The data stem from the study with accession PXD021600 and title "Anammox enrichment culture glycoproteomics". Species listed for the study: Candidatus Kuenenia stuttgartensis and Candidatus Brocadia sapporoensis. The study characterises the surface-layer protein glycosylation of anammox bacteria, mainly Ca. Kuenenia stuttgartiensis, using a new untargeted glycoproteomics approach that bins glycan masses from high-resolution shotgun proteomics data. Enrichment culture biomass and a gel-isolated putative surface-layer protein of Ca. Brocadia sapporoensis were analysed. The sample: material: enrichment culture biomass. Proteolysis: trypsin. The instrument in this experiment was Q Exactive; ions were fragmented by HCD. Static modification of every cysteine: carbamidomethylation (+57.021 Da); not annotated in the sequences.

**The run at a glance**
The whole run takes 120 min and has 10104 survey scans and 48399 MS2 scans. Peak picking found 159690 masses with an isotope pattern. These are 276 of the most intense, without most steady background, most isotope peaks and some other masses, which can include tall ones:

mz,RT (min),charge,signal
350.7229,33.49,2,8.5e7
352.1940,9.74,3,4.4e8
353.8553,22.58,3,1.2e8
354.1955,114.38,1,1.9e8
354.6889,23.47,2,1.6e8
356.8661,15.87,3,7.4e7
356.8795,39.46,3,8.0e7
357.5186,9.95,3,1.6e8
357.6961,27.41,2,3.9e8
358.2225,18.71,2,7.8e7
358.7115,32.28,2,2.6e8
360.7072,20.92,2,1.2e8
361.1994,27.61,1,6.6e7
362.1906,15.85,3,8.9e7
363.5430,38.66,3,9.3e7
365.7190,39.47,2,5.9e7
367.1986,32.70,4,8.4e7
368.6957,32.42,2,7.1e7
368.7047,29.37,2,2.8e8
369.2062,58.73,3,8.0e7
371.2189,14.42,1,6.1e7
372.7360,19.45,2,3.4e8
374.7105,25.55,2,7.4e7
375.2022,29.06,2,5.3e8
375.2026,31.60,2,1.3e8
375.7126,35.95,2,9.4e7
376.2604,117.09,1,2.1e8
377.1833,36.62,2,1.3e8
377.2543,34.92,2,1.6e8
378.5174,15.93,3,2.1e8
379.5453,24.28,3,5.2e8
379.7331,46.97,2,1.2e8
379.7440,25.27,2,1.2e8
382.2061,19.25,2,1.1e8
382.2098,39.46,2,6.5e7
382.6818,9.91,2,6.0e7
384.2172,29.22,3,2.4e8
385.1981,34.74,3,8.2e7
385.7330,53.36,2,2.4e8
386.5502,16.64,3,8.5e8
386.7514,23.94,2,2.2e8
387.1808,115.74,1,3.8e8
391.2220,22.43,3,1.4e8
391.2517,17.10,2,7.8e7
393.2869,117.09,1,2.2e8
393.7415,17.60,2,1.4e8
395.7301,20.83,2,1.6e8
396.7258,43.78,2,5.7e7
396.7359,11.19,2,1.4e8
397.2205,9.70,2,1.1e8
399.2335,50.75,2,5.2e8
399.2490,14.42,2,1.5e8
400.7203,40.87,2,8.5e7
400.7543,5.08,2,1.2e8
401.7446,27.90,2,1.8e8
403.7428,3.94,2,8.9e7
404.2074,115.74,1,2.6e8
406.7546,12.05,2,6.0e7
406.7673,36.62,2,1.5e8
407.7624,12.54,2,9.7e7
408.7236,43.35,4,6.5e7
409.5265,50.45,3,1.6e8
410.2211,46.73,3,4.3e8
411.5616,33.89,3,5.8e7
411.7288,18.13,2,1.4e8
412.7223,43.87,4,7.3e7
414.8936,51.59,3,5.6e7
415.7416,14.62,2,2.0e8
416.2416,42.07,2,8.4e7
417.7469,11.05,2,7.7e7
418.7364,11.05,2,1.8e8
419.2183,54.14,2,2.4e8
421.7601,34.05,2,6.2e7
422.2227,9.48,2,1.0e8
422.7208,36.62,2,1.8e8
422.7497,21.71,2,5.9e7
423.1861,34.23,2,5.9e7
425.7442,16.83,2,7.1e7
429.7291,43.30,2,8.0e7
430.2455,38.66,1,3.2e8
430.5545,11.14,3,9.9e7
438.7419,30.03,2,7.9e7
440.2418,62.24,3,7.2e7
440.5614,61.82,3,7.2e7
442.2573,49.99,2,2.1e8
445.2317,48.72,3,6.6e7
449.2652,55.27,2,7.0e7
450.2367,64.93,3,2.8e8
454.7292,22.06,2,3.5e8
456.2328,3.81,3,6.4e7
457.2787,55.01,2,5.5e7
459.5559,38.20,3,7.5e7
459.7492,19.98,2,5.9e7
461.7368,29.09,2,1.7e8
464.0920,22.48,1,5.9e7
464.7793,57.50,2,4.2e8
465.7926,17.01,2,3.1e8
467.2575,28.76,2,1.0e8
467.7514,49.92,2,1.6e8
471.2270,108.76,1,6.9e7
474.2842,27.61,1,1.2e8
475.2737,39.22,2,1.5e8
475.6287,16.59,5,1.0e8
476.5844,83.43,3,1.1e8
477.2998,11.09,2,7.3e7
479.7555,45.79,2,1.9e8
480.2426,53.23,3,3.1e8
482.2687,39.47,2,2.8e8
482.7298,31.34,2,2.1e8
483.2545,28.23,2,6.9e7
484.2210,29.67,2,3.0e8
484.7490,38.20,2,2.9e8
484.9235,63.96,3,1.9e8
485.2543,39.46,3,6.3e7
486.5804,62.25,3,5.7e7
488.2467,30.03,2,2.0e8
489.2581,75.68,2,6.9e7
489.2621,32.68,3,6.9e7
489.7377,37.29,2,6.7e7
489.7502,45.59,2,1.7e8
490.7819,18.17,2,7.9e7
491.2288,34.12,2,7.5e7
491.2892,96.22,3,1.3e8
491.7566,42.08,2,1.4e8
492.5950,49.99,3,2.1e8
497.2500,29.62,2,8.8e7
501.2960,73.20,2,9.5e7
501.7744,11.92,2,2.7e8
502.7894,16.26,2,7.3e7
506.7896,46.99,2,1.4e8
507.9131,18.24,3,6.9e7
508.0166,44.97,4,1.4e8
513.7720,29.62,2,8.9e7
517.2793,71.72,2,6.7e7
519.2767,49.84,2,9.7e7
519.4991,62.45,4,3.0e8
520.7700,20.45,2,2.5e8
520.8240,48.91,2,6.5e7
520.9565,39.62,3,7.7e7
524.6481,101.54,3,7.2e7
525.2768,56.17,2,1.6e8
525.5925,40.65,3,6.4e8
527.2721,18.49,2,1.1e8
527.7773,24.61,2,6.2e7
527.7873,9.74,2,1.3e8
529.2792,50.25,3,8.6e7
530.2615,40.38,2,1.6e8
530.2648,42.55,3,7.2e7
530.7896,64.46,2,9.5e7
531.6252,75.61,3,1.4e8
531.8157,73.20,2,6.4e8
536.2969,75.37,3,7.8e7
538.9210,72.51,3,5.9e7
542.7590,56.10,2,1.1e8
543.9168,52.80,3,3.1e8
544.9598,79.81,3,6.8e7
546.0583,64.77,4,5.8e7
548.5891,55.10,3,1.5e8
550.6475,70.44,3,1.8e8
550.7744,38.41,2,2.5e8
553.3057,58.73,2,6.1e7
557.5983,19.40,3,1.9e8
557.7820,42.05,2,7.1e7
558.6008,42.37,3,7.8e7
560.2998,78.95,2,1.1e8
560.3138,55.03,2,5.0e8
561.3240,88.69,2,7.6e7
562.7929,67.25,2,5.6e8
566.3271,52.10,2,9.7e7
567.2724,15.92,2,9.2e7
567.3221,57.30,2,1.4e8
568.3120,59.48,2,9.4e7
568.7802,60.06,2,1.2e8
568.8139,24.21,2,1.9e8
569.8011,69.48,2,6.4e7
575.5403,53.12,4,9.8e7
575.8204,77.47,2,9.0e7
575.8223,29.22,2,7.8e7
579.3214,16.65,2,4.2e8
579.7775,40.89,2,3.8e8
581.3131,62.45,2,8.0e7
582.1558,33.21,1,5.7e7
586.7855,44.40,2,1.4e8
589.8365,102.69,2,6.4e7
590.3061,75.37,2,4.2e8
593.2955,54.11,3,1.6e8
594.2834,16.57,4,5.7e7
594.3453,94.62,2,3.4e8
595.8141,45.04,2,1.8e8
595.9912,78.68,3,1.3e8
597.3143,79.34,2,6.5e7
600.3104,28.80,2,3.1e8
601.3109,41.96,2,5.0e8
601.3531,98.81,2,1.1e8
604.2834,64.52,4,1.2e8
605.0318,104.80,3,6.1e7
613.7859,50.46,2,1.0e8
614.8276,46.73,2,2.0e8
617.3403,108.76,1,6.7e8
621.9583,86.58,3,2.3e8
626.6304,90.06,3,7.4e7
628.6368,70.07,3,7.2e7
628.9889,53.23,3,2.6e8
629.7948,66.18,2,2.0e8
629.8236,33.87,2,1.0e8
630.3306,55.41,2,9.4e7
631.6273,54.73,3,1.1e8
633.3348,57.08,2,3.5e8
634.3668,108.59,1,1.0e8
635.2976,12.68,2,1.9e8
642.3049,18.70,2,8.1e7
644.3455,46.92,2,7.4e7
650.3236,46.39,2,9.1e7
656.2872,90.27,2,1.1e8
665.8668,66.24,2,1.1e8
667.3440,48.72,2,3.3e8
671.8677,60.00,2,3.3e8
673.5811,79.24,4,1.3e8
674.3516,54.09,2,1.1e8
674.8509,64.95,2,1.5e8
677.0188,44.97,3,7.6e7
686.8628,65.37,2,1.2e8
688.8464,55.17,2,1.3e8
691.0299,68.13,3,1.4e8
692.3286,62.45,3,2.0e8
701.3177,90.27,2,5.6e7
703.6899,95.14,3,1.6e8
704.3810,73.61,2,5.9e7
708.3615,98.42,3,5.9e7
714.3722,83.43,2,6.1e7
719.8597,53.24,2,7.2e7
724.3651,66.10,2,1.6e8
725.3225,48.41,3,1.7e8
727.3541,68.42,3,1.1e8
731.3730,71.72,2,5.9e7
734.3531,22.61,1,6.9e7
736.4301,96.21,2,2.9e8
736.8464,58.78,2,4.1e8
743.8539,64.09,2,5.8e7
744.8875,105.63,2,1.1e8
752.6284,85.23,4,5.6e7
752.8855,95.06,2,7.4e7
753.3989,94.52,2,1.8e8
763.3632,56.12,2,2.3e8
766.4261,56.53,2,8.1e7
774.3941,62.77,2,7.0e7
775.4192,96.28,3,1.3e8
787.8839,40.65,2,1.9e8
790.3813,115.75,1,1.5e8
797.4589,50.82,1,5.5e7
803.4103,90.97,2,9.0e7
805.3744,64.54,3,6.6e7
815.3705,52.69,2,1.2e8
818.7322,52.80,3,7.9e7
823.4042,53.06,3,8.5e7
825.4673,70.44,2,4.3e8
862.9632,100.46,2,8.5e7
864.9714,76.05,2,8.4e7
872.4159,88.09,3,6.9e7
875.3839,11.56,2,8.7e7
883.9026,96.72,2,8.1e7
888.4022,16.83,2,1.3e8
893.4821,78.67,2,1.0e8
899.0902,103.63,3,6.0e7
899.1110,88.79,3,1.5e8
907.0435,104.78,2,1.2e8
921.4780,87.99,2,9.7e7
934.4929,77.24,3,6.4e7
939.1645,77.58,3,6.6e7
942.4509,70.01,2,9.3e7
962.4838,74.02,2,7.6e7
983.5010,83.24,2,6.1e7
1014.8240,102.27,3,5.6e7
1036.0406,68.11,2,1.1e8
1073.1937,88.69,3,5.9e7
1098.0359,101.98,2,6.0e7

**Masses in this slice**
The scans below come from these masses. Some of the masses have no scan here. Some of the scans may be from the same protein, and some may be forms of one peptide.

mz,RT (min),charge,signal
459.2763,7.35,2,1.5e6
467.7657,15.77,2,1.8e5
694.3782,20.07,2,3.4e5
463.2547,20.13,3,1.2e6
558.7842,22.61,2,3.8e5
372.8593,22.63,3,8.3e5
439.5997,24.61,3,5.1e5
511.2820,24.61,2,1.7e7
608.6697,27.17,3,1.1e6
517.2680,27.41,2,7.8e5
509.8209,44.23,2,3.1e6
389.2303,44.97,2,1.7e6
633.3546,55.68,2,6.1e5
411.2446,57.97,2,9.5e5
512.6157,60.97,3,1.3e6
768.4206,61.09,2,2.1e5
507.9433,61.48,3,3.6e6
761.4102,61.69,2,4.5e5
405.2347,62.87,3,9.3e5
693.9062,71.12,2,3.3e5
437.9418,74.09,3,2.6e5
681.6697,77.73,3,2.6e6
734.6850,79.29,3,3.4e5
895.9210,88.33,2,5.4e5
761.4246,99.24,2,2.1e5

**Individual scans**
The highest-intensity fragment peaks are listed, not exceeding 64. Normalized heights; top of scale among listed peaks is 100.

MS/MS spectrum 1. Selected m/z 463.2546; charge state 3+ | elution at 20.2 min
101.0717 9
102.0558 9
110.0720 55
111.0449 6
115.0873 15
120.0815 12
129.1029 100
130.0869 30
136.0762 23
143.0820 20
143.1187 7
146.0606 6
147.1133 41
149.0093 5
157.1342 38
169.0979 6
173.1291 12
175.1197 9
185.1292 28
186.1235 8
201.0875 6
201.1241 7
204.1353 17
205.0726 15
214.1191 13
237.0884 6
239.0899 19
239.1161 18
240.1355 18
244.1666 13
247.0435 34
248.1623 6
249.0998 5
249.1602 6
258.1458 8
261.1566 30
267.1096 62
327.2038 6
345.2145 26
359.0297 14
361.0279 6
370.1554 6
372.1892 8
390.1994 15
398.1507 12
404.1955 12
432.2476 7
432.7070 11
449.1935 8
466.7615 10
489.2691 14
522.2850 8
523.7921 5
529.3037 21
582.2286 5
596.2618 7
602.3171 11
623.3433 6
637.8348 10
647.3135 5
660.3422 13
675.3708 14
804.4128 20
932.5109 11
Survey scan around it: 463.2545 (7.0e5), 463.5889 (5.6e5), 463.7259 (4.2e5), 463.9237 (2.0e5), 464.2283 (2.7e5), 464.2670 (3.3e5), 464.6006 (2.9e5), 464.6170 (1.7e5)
Top candidate: IAAAEKESVVEGGK
Match probability: 99%
Alternatives: n/a
Protein: Conserved hypothetical (Monoheme) protein (KSMBR1_1462, Q1PZF0, Kuenenia stuttgartiensis)
Explained peaks: Imm-E = 102.0558 | y1-H2O+ = 129.1029 | y1-NH3+ = 130.0869 | y1+ = 147.1133 | a2+ = 157.1342 | b2+ = 185.1292 | y2-H2O+ = 186.1235 | y2+ = 204.1353 | int. AAA = 214.1191 | y3+ = 261.1566 | b4+ = 327.2038 | y4-H2O+ = 372.1892 | y4+ = 390.1994 | y9++ = 466.7615 | y5+ = 489.2691 | y12++ = 602.3171 | y13++ = 637.8348 | y7+ = 675.3708 | y8+ = 804.4128 | y9+ = 932.5109

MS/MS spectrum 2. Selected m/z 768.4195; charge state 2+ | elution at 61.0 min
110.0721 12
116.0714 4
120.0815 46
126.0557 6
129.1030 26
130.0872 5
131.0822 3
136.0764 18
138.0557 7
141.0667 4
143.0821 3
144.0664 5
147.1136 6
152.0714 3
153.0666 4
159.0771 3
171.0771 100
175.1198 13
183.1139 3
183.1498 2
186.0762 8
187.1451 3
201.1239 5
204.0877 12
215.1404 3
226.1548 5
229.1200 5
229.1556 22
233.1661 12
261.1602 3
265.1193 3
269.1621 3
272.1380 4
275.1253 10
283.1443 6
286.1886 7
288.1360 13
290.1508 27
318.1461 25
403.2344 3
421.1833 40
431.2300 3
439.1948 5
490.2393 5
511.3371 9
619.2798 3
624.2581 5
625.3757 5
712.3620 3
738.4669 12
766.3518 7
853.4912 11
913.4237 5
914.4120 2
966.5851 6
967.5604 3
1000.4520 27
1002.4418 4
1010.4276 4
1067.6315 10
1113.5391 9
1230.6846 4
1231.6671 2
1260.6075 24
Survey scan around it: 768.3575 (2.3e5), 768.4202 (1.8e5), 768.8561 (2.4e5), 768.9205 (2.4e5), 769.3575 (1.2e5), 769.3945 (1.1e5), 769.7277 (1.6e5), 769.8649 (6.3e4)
Top candidate: GTFYTIDLNPKPR(+14.02)
Match probability: 45%
Alternatives: GTFYTIDLNPK(+14.02)PR, 5%
Protein: Conserved hypothetical (Monoheme) protein (KSMBR1_1462, Q1PZF0, Kuenenia stuttgartiensis), if the peptide is right
Explained peaks (first sequence): Imm-F = 120.0815 | a2+ = 131.0822 | Imm-Y = 136.0764 | b2-H2O+ = 141.0667 | b2+ = 159.0771 | y2-NH3+ = 269.1621 | y2+ = 286.1886 | b3-H2O+ = 288.1360 | y4+ = 511.3371 | y5+ = 625.3757 | y6+ = 738.4669 | y7+ = 853.4912 | y8+ = 966.5851 | y9+ = 1067.6315 | y10+ = 1230.6846

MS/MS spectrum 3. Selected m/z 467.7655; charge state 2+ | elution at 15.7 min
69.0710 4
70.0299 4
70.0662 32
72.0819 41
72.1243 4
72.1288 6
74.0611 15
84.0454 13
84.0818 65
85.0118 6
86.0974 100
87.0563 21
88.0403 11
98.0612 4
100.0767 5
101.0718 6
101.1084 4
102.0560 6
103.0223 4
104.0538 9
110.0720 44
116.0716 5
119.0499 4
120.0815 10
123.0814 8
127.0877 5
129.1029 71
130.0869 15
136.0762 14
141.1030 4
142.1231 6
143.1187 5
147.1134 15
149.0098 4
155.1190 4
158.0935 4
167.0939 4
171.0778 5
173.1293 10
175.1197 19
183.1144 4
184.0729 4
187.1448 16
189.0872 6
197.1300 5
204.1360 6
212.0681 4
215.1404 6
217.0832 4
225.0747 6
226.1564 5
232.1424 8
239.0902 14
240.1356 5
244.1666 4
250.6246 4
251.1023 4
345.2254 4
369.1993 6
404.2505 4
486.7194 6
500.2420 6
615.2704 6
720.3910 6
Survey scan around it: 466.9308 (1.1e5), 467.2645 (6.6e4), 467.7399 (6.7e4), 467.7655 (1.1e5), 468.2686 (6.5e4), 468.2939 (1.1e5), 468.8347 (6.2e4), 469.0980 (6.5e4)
Top candidate: ITSGTASIGK
Match probability: 50%
Alternatives: n/a
Protein: Conserved hypothetical (Monoheme) protein (KSMBR1_1462, Q1PZF0, Kuenenia stuttgartiensis), if the peptide is right
Explained peaks: Imm-T = 74.0611 | Imm-K-NH3 = 84.0818 | Imm-L/I = 86.0974 | Imm-K = 101.1084 | y1-H2O+ = 129.1029 | y1-NH3+ = 130.0869 | y1+ = 147.1134 | a2+ = 187.1448 | b2-H2O+ = 197.1300 | y2+ = 204.1360 | b2+ = 215.1404 | y4+ = 404.2505 | y8+ = 720.3910

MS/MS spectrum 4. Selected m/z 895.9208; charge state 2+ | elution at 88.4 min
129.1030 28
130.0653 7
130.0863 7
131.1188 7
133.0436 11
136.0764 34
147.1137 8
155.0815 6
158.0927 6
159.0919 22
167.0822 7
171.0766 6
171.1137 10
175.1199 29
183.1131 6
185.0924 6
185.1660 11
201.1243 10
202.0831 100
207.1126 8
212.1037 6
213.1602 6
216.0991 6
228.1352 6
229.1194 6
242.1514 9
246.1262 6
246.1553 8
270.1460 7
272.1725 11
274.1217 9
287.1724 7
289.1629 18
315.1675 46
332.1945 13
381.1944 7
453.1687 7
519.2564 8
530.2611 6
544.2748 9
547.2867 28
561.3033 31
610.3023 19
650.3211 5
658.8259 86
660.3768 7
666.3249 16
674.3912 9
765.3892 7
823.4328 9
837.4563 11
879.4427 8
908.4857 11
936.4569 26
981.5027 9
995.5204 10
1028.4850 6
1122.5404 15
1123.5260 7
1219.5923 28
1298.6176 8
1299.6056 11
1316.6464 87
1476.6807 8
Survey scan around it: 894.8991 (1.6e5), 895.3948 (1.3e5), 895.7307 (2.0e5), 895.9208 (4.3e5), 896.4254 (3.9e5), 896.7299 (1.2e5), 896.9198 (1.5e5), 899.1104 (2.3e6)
Top candidate: SNLCPPWGNVFTENR
Match probability: 99%
Alternatives: n/a
Protein: Conserved hypothetical (Monoheme) protein (KSMBR1_1462, Q1PZF0, Kuenenia stuttgartiensis)
Explained peaks: Imm-C(cam) = 133.0436 | y1-NH3+ = 158.0927 | Imm-W = 159.0919 | y1+ = 175.1199 | b2+ = 202.0831 | int. NL = 228.1352 | int. LC-CO = 246.1262 | int. LC = 274.1217 | a3+ = 287.1724 | y2+ = 289.1629 | b3+ = 315.1675 | int. PPW = 381.1944 | y4+ = 519.2564 | y10++ = 610.3023 | y11-NH3++ = 650.3211 | y11++ = 658.8259 | y5+ = 666.3249 | y6+ = 765.3892 | y7+ = 879.4427 | y8+ = 936.4569 | y9+ = 1122.5404 | y10+ = 1219.5923 | y11-NH3+ = 1299.6056 | y11+ = 1316.6464 | y12+ = 1476.6807

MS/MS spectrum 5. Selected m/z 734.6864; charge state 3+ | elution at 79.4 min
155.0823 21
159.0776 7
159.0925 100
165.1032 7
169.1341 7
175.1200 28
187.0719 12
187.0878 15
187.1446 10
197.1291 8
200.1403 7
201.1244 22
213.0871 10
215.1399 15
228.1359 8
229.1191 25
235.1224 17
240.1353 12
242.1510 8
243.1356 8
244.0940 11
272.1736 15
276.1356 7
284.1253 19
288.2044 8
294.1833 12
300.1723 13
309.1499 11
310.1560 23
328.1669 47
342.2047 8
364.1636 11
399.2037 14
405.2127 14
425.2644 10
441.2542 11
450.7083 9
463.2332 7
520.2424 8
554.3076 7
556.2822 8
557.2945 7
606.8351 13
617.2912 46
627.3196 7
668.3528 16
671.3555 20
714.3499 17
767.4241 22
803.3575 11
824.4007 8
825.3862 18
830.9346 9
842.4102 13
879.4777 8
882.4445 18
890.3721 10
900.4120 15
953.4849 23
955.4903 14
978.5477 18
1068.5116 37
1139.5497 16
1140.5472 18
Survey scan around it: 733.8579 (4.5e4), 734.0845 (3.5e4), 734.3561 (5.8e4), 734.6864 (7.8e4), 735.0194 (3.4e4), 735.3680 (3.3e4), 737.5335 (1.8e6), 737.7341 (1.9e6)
Top candidate: EKETTADDINEIQSADFFK at M+1
Match probability: 90%
Alternatives: n/a
Protein: Uncharacterized protein (KsCSTR_46520, Q1PW80, Kuenenia stuttgartiensis)
Explained peaks: b2-H2O+ = 240.1353 | y2+ = 294.1833 | y3+ = 441.2542 | y4+ = 556.2822 | y5+ = 627.3196 | y6+ = 714.3499 | y7-H2O+ = 824.4007 | y7-NH3+ = 825.3862 | y7+ = 842.4102 | b8+ = 890.3721 | y8+ = 955.4903

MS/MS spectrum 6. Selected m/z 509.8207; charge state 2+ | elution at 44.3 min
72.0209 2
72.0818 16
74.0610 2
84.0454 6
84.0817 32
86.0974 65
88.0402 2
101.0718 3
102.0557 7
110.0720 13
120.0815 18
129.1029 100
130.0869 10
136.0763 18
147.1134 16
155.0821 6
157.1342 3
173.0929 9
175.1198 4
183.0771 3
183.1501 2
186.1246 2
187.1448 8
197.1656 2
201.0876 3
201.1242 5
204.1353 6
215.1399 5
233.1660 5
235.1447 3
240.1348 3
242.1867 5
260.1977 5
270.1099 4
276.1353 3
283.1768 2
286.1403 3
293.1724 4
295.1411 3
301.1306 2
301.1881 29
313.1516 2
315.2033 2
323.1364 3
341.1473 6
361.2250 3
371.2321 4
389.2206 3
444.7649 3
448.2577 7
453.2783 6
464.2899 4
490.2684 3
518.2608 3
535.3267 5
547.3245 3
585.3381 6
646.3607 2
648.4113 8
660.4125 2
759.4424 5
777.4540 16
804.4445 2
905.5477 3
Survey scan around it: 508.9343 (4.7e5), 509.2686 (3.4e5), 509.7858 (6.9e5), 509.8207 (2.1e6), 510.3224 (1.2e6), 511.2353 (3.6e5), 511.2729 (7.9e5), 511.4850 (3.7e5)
Top candidate: IKELAGFIK
Match probability: 99%
Alternatives: n/a
Protein: Conserved hypothetical (Monoheme) protein (KSMBR1_1462, Q1PZF0, Kuenenia stuttgartiensis)
Explained peaks: Imm-E-H2O = 84.0454 | Imm-K-NH3 = 84.0817 | Imm-L/I = 86.0974 | Imm-E = 102.0557 | Imm-F = 120.0815 | y1-H2O+ = 129.1029 | y1-NH3+ = 130.0869 | y1+ = 147.1134 | b2+ = 242.1867 | y2+ = 260.1977 | int. AGF = 276.1353 | b3+ = 371.2321 | int. LAGF = 389.2206 | y8-NH3++ = 444.7649 | y8++ = 453.2783 | y4+ = 464.2899 | y5+ = 535.3267 | y6+ = 648.4113 | b7+ = 759.4424 | y7+ = 777.4540 | y8+ = 905.5477

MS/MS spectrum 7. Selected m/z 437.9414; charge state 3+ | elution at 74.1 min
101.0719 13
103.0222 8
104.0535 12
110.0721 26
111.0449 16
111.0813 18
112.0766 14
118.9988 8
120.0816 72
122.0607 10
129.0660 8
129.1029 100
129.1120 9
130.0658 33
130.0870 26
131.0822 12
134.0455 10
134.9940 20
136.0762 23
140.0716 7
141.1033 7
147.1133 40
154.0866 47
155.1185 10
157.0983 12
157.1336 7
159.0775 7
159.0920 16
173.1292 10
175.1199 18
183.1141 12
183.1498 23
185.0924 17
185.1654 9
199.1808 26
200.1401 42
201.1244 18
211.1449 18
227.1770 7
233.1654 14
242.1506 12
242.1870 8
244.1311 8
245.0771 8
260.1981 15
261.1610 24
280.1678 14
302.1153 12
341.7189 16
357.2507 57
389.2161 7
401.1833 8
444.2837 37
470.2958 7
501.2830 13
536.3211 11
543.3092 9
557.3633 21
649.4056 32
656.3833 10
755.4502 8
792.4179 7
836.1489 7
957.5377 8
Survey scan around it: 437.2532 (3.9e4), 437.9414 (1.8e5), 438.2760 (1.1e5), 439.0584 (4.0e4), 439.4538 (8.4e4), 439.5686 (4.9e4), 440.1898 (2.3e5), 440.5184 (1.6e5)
Top candidate: LLKDWVISPLK
Match probability: 99%
Alternatives: n/a
Protein: DNA mismatch repair protein MutS (mutS, Q1Q295, Kuenenia stuttgartiensis)
Explained peaks: y1-H2O+ = 129.1029 | y1-NH3+ = 130.0870 | y1+ = 147.1133 | Imm-W = 159.0920 | a2+ = 199.1808 | b2+ = 227.1770 | y2-H2O+ = 242.1870 | y2+ = 260.1981 | y3+ = 357.2507 | int. DWV = 401.1833 | y4+ = 444.2837 | b4+ = 470.2958 | y5+ = 557.3633 | b5+ = 656.3833 | b6+ = 755.4502 | y8+ = 957.5377

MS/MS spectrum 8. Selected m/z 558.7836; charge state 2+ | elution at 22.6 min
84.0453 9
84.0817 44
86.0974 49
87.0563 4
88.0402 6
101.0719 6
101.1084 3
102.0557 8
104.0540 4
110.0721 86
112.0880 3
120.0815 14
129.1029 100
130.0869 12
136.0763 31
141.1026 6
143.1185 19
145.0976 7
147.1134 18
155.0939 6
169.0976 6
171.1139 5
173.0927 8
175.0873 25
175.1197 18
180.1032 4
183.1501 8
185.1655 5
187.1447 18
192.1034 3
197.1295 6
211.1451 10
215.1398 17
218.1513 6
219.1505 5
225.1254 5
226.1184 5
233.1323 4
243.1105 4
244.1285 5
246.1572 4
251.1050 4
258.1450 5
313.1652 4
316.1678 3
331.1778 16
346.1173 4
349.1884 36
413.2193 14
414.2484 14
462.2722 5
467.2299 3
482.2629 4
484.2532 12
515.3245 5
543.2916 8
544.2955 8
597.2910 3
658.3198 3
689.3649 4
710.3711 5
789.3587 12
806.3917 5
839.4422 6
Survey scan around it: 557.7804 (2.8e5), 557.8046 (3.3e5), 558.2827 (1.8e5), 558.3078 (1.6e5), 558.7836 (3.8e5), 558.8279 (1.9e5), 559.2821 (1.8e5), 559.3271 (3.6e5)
Top candidate: YDKIDTYAK
Match probability: 99%
Alternatives: n/a
Protein: Uncharacterized protein (KsCSTR_46520, Q1PW80, Kuenenia stuttgartiensis)
Explained peaks: Imm-K-NH3 = 84.0817 | Imm-L/I = 86.0974 | Imm-D = 88.0402 | Imm-K = 101.1084 | y1-H2O+ = 129.1029 | y1-NH3+ = 130.0869 | Imm-Y = 136.0763 | y1+ = 147.1134 | y2+ = 218.1513 | a2+ = 251.1050 | y4+ = 482.2629 | y5+ = 597.2910 | y6+ = 710.3711

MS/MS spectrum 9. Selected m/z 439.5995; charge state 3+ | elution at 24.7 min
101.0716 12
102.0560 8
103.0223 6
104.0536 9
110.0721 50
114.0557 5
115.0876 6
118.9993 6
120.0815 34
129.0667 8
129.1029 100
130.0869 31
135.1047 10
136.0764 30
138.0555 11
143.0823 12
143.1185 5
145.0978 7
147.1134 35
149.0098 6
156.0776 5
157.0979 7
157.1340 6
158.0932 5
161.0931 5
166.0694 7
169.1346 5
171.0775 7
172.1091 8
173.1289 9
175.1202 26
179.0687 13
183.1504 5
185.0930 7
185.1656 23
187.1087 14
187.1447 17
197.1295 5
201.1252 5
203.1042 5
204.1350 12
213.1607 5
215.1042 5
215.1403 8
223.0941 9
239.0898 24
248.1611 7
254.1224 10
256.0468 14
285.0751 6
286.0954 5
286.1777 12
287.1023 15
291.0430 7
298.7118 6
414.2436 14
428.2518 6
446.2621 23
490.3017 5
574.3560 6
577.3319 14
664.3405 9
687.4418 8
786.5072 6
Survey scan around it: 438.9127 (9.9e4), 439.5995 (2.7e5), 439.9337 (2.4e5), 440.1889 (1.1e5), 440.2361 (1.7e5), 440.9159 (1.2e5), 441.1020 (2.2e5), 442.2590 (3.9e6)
Top candidate: NTTTLVIKPTTK
Match probability: 99%
Alternatives: n/a
Protein: 6-phospho-3-hexuloisomerase (rmpB, Q1Q5Y0, Kuenenia stuttgartiensis)
Explained peaks: y1-H2O+ = 129.1029 | y1-NH3+ = 130.0869 | y1+ = 147.1134 | y2+ = 248.1611 | y4-H2O+ = 428.2518 | y4+ = 446.2621 | y5+ = 574.3560 | b11-NH3++ = 577.3319 | y6+ = 687.4418 | y7+ = 786.5072

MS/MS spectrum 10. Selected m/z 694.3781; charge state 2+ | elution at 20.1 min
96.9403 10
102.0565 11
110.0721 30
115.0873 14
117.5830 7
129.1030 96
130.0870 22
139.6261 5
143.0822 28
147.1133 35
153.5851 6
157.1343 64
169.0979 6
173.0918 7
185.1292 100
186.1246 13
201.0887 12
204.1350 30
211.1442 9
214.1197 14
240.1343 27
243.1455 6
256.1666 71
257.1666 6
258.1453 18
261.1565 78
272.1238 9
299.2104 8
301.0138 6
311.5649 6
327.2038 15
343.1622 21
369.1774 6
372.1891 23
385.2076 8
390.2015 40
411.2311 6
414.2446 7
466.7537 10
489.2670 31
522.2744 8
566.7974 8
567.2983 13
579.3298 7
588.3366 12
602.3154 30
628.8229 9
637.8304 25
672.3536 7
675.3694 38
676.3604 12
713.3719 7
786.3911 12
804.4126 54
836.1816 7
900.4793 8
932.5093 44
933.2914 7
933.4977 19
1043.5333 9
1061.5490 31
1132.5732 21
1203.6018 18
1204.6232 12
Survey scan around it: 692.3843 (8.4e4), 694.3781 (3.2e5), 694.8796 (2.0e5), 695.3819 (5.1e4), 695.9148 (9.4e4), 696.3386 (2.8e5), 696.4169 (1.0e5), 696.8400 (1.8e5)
The same neutral mass as scan 1, at another charge and at about the same time. Recurring here: scan 1's y4+, y5+, y7+, y8+, y9+, y9++, y12++ and y13++.
Top candidate: IAAAEKESVVEGGK
Match probability: 99%
Alternatives: n/a
Protein: Conserved hypothetical (Monoheme) protein (KSMBR1_1462, Q1PZF0, Kuenenia stuttgartiensis)
Explained peaks: Imm-E = 102.0565 | int. AA-CO = 115.0873 | y1-H2O+ = 129.1030 | y1-NH3+ = 130.0870 | int. AA = 143.0822 | y1+ = 147.1133 | a2+ = 157.1343 | int. AE-CO = 173.0918 | b2+ = 185.1292 | y2-H2O+ = 186.1246 | int. AE = 201.0887 | y2+ = 204.1350 | int. AAA = 214.1197 | int. EK-H2O = 240.1343 | y3-H2O+ = 243.1455 | b3+ = 256.1666 | int. EK = 258.1453 | y3+ = 261.1565 | int. AAE = 272.1238 | a4+ = 299.2104 | b4+ = 327.2038 | int. AAAE = 343.1622 | y4-H2O+ = 372.1891 | int. VVEG = 385.2076 | y4+ = 390.2015 | y9++ = 466.7537 | y5+ = 489.2670 | y10-H2O++ = 522.2744 | y11++ = 566.7974 | y6+ = 588.3366 | y12++ = 602.3154 | y13-H2O++ = 628.8229 | y13++ = 637.8304 | y7+ = 675.3694 | y8+ = 804.4126 | y9+ = 932.5093 | y10-H2O+ = 1043.5333 | y10+ = 1061.5490

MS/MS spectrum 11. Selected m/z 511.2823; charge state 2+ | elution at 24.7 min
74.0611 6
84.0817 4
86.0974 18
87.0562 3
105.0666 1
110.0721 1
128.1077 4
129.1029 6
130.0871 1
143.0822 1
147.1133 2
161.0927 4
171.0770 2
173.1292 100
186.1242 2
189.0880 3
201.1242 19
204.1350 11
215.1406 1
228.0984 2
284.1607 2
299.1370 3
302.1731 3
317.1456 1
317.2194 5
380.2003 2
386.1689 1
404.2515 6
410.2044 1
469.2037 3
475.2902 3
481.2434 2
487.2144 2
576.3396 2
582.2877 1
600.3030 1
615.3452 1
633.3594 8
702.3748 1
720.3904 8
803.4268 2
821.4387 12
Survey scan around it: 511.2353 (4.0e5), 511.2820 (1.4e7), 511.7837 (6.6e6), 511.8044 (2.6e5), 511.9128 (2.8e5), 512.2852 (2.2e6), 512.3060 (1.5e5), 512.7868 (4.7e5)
Top candidate: SITSGTASIGK
Match probability: 99%
Alternatives: n/a
Protein: Conserved hypothetical (Monoheme) protein (KSMBR1_1462, Q1PZF0, Kuenenia stuttgartiensis)
Explained peaks: Imm-T = 74.0611 | Imm-K-NH3 = 84.0817 | Imm-L/I = 86.0974 | y1-H2O+ = 129.1029 | y1-NH3+ = 130.0871 | y1+ = 147.1133 | int. TS-CO = 161.0927 | int. TS-H2O = 171.0770 | a2+ = 173.1292 | y2-H2O+ = 186.1242 | int. TS = 189.0880 | b2+ = 201.1242 | y2+ = 204.1350 | int. IT = 215.1406 | b3-H2O+ = 284.1607 | b3+ = 302.1731 | int. SGTA = 317.1456 | y3+ = 317.2194 | y4+ = 404.2515 | y5+ = 475.2902 | y6+ = 576.3396 | b7-H2O+ = 600.3030 | y7-H2O+ = 615.3452 | y7+ = 633.3594 | y8-H2O+ = 702.3748 | y8+ = 720.3904 | y9-H2O+ = 803.4268 | y9+ = 821.4387

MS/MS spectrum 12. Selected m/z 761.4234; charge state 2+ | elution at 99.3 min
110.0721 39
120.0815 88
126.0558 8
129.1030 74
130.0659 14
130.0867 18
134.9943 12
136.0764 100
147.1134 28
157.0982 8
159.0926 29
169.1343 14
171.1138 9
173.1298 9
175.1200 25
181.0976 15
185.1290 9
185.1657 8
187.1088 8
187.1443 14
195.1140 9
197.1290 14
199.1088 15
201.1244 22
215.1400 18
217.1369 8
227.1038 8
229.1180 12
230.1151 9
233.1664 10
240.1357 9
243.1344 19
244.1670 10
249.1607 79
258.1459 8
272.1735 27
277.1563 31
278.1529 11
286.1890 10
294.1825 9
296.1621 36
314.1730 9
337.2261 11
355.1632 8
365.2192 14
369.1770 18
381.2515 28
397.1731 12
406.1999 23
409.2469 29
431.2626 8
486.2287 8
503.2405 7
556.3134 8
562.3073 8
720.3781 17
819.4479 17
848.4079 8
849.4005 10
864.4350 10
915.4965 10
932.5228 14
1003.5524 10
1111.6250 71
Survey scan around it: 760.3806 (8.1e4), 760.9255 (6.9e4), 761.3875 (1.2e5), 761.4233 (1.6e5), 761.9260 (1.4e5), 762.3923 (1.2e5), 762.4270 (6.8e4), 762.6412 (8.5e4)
Top candidate: YIELAIVSAMNAVK
Match probability: 99%
Alternatives: n/a
Protein: Uncharacterized protein (KsCSTR_46520, Q1PW80, Kuenenia stuttgartiensis)
Explained peaks: y1-H2O+ = 129.1030 | y1-NH3+ = 130.0867 | Imm-Y = 136.0764 | y1+ = 147.1134 | int. VSA-H2O = 240.1357 | a2+ = 249.1607 | int. VSA = 258.1459 | b2+ = 277.1563 | int. ELA-H2O = 296.1621 | int. ELA = 314.1730 | b3+ = 406.1999 | y4+ = 431.2626 | y5+ = 562.3073 | y7+ = 720.3781 | y8+ = 819.4479 | y9-NH3+ = 915.4965 | y9+ = 932.5228 | y10+ = 1003.5524

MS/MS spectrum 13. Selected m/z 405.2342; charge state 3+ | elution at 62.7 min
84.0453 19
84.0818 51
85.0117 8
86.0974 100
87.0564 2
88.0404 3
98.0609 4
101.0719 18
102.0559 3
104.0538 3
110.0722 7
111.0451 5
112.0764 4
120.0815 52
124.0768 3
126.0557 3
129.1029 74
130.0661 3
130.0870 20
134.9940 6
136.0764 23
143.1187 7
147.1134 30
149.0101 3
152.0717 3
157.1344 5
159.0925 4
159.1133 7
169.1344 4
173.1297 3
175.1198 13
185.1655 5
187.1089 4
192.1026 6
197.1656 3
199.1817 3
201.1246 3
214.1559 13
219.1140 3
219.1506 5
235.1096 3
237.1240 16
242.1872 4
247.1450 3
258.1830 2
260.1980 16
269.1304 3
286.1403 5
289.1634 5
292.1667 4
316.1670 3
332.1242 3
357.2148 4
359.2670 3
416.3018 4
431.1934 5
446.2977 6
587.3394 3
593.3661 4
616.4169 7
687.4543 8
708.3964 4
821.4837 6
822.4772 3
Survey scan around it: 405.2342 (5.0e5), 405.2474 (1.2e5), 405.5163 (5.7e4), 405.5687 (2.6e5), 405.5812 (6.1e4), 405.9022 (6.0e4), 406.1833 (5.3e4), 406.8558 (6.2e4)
Top candidate: TYKIDFSVIK
Match probability: 99%
Alternatives: n/a
Protein: Uncharacterized protein (KsCSTR_46520, Q1PW80, Kuenenia stuttgartiensis)
Explained peaks: Imm-K-NH3 = 84.0818 | Imm-L/I = 86.0974 | Imm-D = 88.0404 | Imm-F = 120.0815 | y1-H2O+ = 129.1029 | y1-NH3+ = 130.0870 | Imm-Y = 136.0764 | y1+ = 147.1134 | int. SV-CO = 159.1133 | int. SV = 187.1089 | int. FS = 235.1096 | a2+ = 237.1240 | y2-H2O+ = 242.1872 | y2+ = 260.1980 | int. YK = 292.1667 | int. KID = 357.2148 | y3+ = 359.2670 | y4+ = 446.2977 | y5+ = 593.3661 | y6+ = 708.3964 | y7+ = 821.4837

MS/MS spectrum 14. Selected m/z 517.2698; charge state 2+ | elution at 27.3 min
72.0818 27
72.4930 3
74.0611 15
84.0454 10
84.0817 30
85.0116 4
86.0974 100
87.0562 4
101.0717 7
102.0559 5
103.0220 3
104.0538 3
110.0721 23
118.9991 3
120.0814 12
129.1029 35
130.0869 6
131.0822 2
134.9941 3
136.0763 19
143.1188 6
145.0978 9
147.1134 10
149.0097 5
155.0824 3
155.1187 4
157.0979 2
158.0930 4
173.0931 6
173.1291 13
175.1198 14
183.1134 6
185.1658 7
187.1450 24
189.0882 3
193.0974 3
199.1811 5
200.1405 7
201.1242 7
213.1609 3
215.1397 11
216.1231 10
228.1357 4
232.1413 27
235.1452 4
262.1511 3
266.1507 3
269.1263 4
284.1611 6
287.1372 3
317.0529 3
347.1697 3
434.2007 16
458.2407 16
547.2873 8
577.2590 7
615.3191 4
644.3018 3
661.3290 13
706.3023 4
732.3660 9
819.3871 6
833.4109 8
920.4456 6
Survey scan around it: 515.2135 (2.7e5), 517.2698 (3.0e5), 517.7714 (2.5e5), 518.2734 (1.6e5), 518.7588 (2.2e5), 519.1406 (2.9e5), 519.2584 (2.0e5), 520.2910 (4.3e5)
Top candidate: LSTANISDGR
Match probability: 99%
Alternatives: n/a
Protein: 3-hexulose-6-phosphate synthase (hpsA, Q1Q1F1, Kuenenia stuttgartiensis)
Explained peaks: Imm-T = 74.0611 | Imm-L/I = 86.0974 | Imm-N = 87.0562 | y1-NH3+ = 158.0930 | a2+ = 173.1291 | y1+ = 175.1198 | b2-H2O+ = 183.1134 | b2+ = 201.1242 | y2+ = 232.1413 | int. TAN-H2O = 269.1263 | b3-H2O+ = 284.1611 | int. TAN = 287.1372 | y3+ = 347.1697 | y4+ = 434.2007 | y5+ = 547.2873 | y6-NH3+ = 644.3018 | y6+ = 661.3290 | y7+ = 732.3660 | y8+ = 833.4109 | y9+ = 920.4456

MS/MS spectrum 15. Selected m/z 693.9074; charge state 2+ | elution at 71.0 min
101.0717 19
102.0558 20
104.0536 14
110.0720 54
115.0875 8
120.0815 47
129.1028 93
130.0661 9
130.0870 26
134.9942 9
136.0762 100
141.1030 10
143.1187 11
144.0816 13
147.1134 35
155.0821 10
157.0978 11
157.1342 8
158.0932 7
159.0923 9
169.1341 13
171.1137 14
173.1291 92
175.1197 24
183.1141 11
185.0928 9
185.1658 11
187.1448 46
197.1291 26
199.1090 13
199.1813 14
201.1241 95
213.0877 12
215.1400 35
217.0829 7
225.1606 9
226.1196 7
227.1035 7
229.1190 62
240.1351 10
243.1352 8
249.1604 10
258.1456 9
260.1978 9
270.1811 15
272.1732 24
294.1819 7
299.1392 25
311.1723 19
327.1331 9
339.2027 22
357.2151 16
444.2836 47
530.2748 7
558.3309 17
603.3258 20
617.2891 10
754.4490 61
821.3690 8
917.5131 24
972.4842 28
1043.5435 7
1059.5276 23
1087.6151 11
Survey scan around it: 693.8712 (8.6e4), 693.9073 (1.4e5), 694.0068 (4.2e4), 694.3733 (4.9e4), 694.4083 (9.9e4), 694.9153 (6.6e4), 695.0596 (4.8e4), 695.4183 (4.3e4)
Top candidate: SIVGLYPVNPSIK
Match probability: 99%
Alternatives: n/a
Protein: 3-hexulose-6-phosphate synthase (hpsA, Q1Q1F1, Kuenenia stuttgartiensis)
Explained peaks: y1-H2O+ = 129.1028 | y1-NH3+ = 130.0870 | Imm-Y = 136.0762 | y1+ = 147.1134 | a2+ = 173.1291 | b2-H2O+ = 183.1141 | b2+ = 201.1241 | y2+ = 260.1978 | int. IVG = 270.1811 | int. PVN = 311.1723 | b4-H2O+ = 339.2027 | b4+ = 357.2151 | y4+ = 444.2836 | y5+ = 558.3309 | y7+ = 754.4490 | y8+ = 917.5131 | y10+ = 1087.6151

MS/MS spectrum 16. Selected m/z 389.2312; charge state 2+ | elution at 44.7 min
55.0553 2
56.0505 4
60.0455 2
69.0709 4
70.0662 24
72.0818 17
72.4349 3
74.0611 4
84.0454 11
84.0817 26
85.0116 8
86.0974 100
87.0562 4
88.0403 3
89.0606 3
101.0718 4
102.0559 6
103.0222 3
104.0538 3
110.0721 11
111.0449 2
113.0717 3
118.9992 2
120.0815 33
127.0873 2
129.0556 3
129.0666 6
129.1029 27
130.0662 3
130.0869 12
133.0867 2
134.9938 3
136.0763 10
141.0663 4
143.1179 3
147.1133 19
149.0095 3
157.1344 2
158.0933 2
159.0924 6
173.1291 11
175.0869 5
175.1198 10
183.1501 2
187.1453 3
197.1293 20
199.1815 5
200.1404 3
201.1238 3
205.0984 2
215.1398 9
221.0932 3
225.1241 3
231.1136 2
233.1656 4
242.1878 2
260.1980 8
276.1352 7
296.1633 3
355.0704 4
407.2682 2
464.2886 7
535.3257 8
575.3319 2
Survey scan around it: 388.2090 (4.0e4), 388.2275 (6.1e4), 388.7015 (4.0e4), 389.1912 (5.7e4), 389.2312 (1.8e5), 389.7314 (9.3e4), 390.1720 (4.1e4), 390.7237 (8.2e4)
Relative to scan 6, this peptide measures about 241.18 Da lighter. Shared peaks include scan 6's y1+, y2+, y4+ and y5+.
Top candidate: ELAGFIK
Match probability: 90%
Alternatives: n/a
Protein: Conserved hypothetical (Monoheme) protein (KSMBR1_1462, Q1PZF0, Kuenenia stuttgartiensis)
Explained peaks: Imm-E-H2O = 84.0454 | Imm-K-NH3 = 84.0817 | Imm-L/I = 86.0974 | int. AG-CO = 101.0718 | a1+ = 102.0559 | Imm-F = 120.0815 | int. AG = 129.0666 | y1-H2O+ = 129.1029 | y1-NH3+ = 130.0869 | y1+ = 147.1133 | int. GF = 205.0984 | a2+ = 215.1398 | b2-H2O+ = 225.1241 | y2-H2O+ = 242.1878 | y2+ = 260.1980 | int. AGF = 276.1352 | b3-H2O+ = 296.1633 | y3+ = 407.2682 | y4+ = 464.2886 | y5+ = 535.3257

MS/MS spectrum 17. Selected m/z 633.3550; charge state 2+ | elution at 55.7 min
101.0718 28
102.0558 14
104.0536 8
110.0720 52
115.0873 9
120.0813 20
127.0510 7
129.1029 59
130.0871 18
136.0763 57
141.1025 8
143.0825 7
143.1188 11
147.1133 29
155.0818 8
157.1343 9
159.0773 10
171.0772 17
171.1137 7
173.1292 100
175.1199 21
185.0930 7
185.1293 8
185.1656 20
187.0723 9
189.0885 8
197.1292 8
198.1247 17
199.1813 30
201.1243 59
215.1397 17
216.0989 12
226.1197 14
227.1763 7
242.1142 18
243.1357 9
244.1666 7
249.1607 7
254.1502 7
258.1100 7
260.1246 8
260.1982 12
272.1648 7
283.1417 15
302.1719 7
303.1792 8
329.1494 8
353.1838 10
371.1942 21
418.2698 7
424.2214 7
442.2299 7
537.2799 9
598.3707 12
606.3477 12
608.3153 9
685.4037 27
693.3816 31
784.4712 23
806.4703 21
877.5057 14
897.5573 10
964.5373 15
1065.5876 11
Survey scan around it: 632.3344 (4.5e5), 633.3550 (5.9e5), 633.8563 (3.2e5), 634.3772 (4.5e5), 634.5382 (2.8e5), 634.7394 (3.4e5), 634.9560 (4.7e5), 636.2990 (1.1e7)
Top candidate: SLTSALSSTSALK
Match probability: 99%
Alternatives: n/a
Protein: GDP-mannose 4,6-dehydratase (gmd, Q1PZ59, Kuenenia stuttgartiensis)
Explained peaks: y1-H2O+ = 129.1029 | y1-NH3+ = 130.0871 | y1+ = 147.1133 | a2+ = 173.1292 | b2+ = 201.1243 | int. TSA-H2O = 242.1142 | int. TSA = 260.1246 | y2+ = 260.1982 | b3+ = 302.1719 | b4-H2O+ = 371.1942 | y4+ = 418.2698 | b5-H2O+ = 442.2299 | y6+ = 606.3477 | y7+ = 693.3816 | y8+ = 806.4703 | y9+ = 877.5057 | y10+ = 964.5373 | y11+ = 1065.5876

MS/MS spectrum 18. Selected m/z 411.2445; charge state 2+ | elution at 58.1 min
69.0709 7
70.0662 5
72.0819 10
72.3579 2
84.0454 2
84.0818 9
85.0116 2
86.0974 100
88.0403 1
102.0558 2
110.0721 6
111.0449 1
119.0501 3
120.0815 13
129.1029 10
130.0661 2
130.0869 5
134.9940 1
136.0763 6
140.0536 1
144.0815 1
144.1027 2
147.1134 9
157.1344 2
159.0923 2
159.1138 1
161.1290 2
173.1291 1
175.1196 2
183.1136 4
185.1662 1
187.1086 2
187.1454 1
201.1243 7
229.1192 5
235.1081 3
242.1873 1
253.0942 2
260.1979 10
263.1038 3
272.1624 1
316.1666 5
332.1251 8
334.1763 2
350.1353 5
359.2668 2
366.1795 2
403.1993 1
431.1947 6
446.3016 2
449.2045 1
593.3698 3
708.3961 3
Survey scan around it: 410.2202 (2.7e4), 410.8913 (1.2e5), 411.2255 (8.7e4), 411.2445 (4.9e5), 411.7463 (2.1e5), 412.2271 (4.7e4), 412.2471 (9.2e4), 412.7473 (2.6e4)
Against scan 13, the neutral mass is about 392.21 Da lighter. Recurring here: that scan's y1+, y2+, y3+, y4+, y5+ and y6+.
Top candidate: IDFSVIK
Match probability: 95%
Alternatives: n/a
Protein: Uncharacterized protein (KsCSTR_46520, Q1PW80, Kuenenia stuttgartiensis)
Explained peaks: Imm-V = 72.0819 | Imm-K-NH3 = 84.0818 | Imm-L/I = 86.0974 | Imm-D = 88.0403 | Imm-F = 120.0815 | y1-H2O+ = 129.1029 | y1-NH3+ = 130.0869 | y1+ = 147.1134 | int. SV-CO = 159.1138 | int. SV = 187.1086 | a2+ = 201.1243 | b2+ = 229.1192 | int. FS = 235.1081 | y2-H2O+ = 242.1873 | y2+ = 260.1979 | int. DF = 263.1038 | int. FSV-H2O = 316.1666 | int. DFS-H2O = 332.1251 | int. FSV = 334.1763 | int. DFS = 350.1353 | y3+ = 359.2668 | y4+ = 446.3016 | int. DFSV = 449.2045 | y5+ = 593.3698 | y6+ = 708.3961

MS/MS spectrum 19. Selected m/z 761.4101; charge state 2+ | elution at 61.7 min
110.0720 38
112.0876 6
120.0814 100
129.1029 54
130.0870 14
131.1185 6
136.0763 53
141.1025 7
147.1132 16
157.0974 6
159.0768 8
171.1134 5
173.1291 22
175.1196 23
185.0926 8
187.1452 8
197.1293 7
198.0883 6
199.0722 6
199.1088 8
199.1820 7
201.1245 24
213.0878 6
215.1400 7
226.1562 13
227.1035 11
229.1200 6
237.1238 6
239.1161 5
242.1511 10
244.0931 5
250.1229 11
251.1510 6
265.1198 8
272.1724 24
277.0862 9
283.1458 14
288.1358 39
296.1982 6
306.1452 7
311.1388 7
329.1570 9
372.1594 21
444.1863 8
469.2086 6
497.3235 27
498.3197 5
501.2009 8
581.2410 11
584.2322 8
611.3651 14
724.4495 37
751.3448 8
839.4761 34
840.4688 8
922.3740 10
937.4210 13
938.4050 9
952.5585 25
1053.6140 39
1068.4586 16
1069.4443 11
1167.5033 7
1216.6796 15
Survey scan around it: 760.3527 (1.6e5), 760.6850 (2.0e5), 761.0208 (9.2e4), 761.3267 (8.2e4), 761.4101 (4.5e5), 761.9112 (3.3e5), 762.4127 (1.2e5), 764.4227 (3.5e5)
Top candidate: GTFYTIDLNPKPR
Match probability: 99%
Alternatives: n/a
Protein: Conserved hypothetical (Monoheme) protein (KSMBR1_1462, Q1PZF0, Kuenenia stuttgartiensis)
Explained peaks: Imm-R-NH3 = 112.0876 | Imm-F = 120.0814 | Imm-Y = 136.0763 | b2+ = 159.0768 | y1+ = 175.1196 | int. TI-CO = 187.1452 | int. TI-H2O = 197.1293 | int. ID-CO = 201.1245 | int. TI = 215.1400 | int. PK = 226.1562 | int. ID = 229.1200 | int. YT-CO = 237.1238 | int. YT = 265.1198 | y2+ = 272.1724 | int. FY-CO = 283.1458 | b3-H2O+ = 288.1358 | b3+ = 306.1452 | int. FY = 311.1388 | b4+ = 469.2086 | y4+ = 497.3235 | y5+ = 611.3651 | y6+ = 724.4495 | y7+ = 839.4761 | y8+ = 952.5585 | y9+ = 1053.6140 | y10+ = 1216.6796

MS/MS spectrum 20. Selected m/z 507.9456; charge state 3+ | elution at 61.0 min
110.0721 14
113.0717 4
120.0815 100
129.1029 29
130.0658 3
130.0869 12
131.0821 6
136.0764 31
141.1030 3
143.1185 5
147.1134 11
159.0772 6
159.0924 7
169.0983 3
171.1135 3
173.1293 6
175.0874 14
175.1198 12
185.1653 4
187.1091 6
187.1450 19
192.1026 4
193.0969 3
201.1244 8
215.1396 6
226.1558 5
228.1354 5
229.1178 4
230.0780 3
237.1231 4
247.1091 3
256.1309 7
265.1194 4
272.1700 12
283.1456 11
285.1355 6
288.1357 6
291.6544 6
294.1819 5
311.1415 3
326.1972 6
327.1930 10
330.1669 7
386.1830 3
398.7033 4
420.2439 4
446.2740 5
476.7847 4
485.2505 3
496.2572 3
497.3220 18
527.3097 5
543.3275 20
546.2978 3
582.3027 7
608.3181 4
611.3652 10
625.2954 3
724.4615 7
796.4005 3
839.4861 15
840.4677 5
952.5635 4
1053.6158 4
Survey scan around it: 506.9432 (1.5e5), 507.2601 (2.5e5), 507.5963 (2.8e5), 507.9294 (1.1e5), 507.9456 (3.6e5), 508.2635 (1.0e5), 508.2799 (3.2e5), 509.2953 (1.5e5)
Same neutral mass as scan 19, at another charge. Recurring here: scan 19's b2+, y1+, y2+, y4+, y5+, y8+ and y9+.
Top candidate: GTFYTIDLNPKPR
Match probability: 90%
Alternatives: n/a
Protein: Conserved hypothetical (Monoheme) protein (KSMBR1_1462, Q1PZF0, Kuenenia stuttgartiensis)
Explained peaks: Imm-F = 120.0815 | a2+ = 131.0821 | Imm-Y = 136.0764 | b2+ = 159.0772 | y1+ = 175.1198 | int. TI-CO = 187.1450 | int. ID-CO = 201.1244 | int. TI = 215.1396 | int. PK = 226.1558 | int. LN = 228.1354 | int. ID = 229.1178 | int. YT-CO = 237.1231 | int. YT-H2O = 247.1091 | int. YT = 265.1194 | y2+ = 272.1700 | int. FY-CO = 283.1456 | b3-H2O+ = 288.1357 | int. FY = 311.1415 | int. TID = 330.1669 | y7++ = 420.2439 | y8++ = 476.7847 | y4+ = 497.3220 | y9++ = 527.3097 | y5+ = 611.3652 | y8+ = 952.5635 | y9+ = 1053.6158
Probable second peptide in the scan: FHTVMQSFPASIR (3+), giving b2+ = 285.1355 | b3+ = 386.1830 | y4+ = 446.2740 | b4+ = 485.2505 | y5+ = 543.3275

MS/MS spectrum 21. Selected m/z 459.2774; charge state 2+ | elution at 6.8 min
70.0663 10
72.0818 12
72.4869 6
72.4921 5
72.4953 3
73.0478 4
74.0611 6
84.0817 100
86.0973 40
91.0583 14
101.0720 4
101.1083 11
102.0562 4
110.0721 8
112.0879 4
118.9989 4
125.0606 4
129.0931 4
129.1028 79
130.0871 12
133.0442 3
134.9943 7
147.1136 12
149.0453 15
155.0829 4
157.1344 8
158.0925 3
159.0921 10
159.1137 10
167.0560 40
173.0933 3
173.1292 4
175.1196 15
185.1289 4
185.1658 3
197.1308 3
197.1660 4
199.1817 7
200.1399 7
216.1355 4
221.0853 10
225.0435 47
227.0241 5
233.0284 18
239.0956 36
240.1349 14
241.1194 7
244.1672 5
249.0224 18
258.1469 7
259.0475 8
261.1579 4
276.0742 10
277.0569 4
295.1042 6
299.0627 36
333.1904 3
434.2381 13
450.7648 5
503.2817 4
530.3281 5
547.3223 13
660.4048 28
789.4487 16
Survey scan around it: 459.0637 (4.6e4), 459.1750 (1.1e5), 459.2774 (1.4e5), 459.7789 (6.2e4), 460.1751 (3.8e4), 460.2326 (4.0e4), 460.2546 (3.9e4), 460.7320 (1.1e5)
Top candidate: KELITSAR
Match probability: 99%
Alternatives: n/a
Protein: Conserved hypothetical (Monoheme) protein (KSMBR1_1462, Q1PZF0, Kuenenia stuttgartiensis)
Explained peaks: Imm-T = 74.0611 | Imm-K-NH3 = 84.0817 | Imm-L/I = 86.0973 | a1+ = 101.1083 | Imm-E = 102.0562 | Imm-R-NH3 = 112.0879 | y1-NH3+ = 158.0925 | y1+ = 175.1196 | b2-H2O+ = 240.1349 | b2-NH3+ = 241.1194 | b2+ = 258.1469 | y3+ = 333.1904 | y4+ = 434.2381 | parent-NH3++ = 450.7648 | y5+ = 547.3223 | y6+ = 660.4048 | y7+ = 789.4487

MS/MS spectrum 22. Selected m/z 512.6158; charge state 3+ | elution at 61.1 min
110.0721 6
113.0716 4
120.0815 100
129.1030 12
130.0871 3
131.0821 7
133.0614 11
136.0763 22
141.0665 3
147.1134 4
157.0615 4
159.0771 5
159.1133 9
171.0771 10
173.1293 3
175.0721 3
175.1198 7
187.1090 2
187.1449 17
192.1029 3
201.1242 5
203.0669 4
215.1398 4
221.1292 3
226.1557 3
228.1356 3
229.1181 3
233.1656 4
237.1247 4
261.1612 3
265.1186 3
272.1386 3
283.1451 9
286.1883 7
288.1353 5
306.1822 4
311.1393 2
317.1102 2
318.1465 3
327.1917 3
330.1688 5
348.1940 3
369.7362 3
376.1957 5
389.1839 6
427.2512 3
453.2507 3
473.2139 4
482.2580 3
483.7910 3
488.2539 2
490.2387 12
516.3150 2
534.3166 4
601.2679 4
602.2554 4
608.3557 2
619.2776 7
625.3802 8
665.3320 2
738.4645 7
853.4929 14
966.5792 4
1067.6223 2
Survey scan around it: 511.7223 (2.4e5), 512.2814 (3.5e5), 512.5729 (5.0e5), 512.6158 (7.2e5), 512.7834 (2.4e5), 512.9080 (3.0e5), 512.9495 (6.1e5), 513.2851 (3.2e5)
Top candidate: GTFYTIDLNPKPR(+14.02)
Match probability: 35%
Alternatives: GTFYTIDLNPK(+14.02)PR, 30%
Protein: Conserved hypothetical (Monoheme) protein (KSMBR1_1462, Q1PZF0, Kuenenia stuttgartiensis), if the peptide is right
Explained peaks (first sequence): Imm-F = 120.0815 | a2+ = 131.0821 | Imm-Y = 136.0763 | b2-H2O+ = 141.0665 | b2+ = 159.0771 | int. TI-CO = 187.1449 | int. ID-CO = 201.1242 | int. TI = 215.1398 | int. PK = 226.1557 | int. LN = 228.1356 | int. ID = 229.1181 | int. YT-CO = 237.1247 | int. YT = 265.1186 | int. FY-CO = 283.1451 | y2+ = 286.1883 | b3-H2O+ = 288.1353 | int. FY = 311.1393 | int. TID = 330.1688 | y6++ = 369.7362 | y7++ = 427.2512 | y8++ = 483.7910 | y9++ = 534.3166 | y5-NH3+ = 608.3557 | y5+ = 625.3802 | b6-H2O+ = 665.3320 | y6+ = 738.4645 | y7+ = 853.4929 | y8+ = 966.5792 | y9+ = 1067.6223

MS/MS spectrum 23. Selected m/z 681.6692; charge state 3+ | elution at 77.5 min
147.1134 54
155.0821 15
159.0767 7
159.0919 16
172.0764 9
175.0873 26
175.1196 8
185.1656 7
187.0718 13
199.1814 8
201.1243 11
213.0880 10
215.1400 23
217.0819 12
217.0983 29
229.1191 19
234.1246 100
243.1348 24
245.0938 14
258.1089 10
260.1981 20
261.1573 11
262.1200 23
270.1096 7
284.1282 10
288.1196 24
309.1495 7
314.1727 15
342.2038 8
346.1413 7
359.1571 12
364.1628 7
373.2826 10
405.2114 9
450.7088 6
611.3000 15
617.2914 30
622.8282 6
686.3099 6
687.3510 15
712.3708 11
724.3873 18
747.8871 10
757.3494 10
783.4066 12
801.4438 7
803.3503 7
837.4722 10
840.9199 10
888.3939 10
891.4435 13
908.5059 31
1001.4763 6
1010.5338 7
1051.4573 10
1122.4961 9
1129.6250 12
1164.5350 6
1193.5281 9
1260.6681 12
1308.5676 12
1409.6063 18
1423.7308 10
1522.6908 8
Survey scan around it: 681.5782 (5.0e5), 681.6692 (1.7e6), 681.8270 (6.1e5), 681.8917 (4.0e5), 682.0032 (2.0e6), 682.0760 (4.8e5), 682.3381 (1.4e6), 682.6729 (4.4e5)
Top candidate: NFTDAAYMATRPESDLIK
Match probability: 99%
Alternatives: n/a
Protein: Conserved hypothetical (Monoheme) protein (KSMBR1_1462, Q1PZF0, Kuenenia stuttgartiensis)
Explained peaks: y1+ = 147.1134 | a2+ = 234.1246 | b2-NH3+ = 245.0938 | int. DAA = 258.1089 | y2+ = 260.1981 | b2+ = 262.1200 | int. TDA-H2O = 270.1096 | int. TDA = 288.1196 | int. DLI = 342.2038 | b3-NH3+ = 346.1413 | int. TDAA = 359.1571 | y3+ = 373.2826 | y12++ = 712.3708 | y13++ = 747.8871 | y14++ = 783.4066 | y7+ = 801.4438 | y15++ = 840.9199 | y16++ = 891.4435 | y10+ = 1129.6250 | y11+ = 1260.6681 | y12+ = 1423.7308

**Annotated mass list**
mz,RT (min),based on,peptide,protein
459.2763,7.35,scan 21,KELITSAR,Conserved hypothetical (Monoheme) protein (Q1PZF0)
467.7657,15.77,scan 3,ITSGTASIGK (uncertain),"Conserved hypothetical (Monoheme) protein (Q1PZF0), if the peptide is right"
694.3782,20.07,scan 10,IAAAEKESVVEGGK,Conserved hypothetical (Monoheme) protein (Q1PZF0)
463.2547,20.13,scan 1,IAAAEKESVVEGGK,Conserved hypothetical (Monoheme) protein (Q1PZF0)
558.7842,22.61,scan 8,YDKIDTYAK,Uncharacterized protein (Q1PW80)
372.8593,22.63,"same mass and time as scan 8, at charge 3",YDKIDTYAK,Uncharacterized protein (Q1PW80)
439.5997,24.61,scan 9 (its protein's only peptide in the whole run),NTTTLVIKPTTK,rmpB (rests on one peptide)
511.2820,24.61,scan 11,SITSGTASIGK,Conserved hypothetical (Monoheme) protein (Q1PZF0)
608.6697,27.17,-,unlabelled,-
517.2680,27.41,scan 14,LSTANISDGR,hpsA
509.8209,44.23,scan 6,IKELAGFIK,Conserved hypothetical (Monoheme) protein (Q1PZF0)
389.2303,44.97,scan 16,ELAGFIK,Conserved hypothetical (Monoheme) protein (Q1PZF0)
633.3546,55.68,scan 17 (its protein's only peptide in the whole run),SLTSALSSTSALK,gmd (rests on one peptide)
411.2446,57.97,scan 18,IDFSVIK,Uncharacterized protein (Q1PW80)
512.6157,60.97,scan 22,GTFYTIDLNPKPR(+14.02) (only a guess),"Conserved hypothetical (Monoheme) protein (Q1PZF0), if the peptide is right"
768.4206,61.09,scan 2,GTFYTIDLNPKPR(+14.02) (only a guess),"Conserved hypothetical (Monoheme) protein (Q1PZF0), if the peptide is right"
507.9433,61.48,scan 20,GTFYTIDLNPKPR,Conserved hypothetical (Monoheme) protein (Q1PZF0)
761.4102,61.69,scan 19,GTFYTIDLNPKPR,Conserved hypothetical (Monoheme) protein (Q1PZF0)
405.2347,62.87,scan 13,TYKIDFSVIK,Uncharacterized protein (Q1PW80)
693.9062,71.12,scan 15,SIVGLYPVNPSIK,hpsA
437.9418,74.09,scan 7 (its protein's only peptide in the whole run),LLKDWVISPLK,mutS (rests on one peptide)
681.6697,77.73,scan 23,NFTDAAYMATRPESDLIK,Conserved hypothetical (Monoheme) protein (Q1PZF0)
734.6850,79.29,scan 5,EKETTADDINEIQSADFFK at M+1,Uncharacterized protein (Q1PW80)
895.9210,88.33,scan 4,SNLCPPWGNVFTENR,Conserved hypothetical (Monoheme) protein (Q1PZF0)
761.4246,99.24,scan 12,YIELAIVSAMNAVK,Uncharacterized protein (Q1PW80)

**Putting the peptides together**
- Scans 1, 4, 6, 10, 11, 16, 19, 20, 21 and 23: 8 peptides of Conserved hypothetical (Monoheme) protein (KSMBR1_1462, Q1PZF0, Kuenenia stuttgartiensis). These scans cover residues 29-36, 64-129 and 139-152 of its 188 residues. Scans 2, 3 and 22 may belong here too.
- Scans 5, 8, 12, 13 and 18: 5 peptides of Uncharacterized protein (KsCSTR_46520, Q1PW80, Kuenenia stuttgartiensis). These scans cover residues 75-107, 158-166 and 179-188 of its 188 residues.
- Scans 14 and 15: 2 peptides of 3-hexulose-6-phosphate synthase (hpsA, Q1Q1F1, Kuenenia stuttgartiensis). These scans cover residues 238-247 and 252-264 of its 432 residues.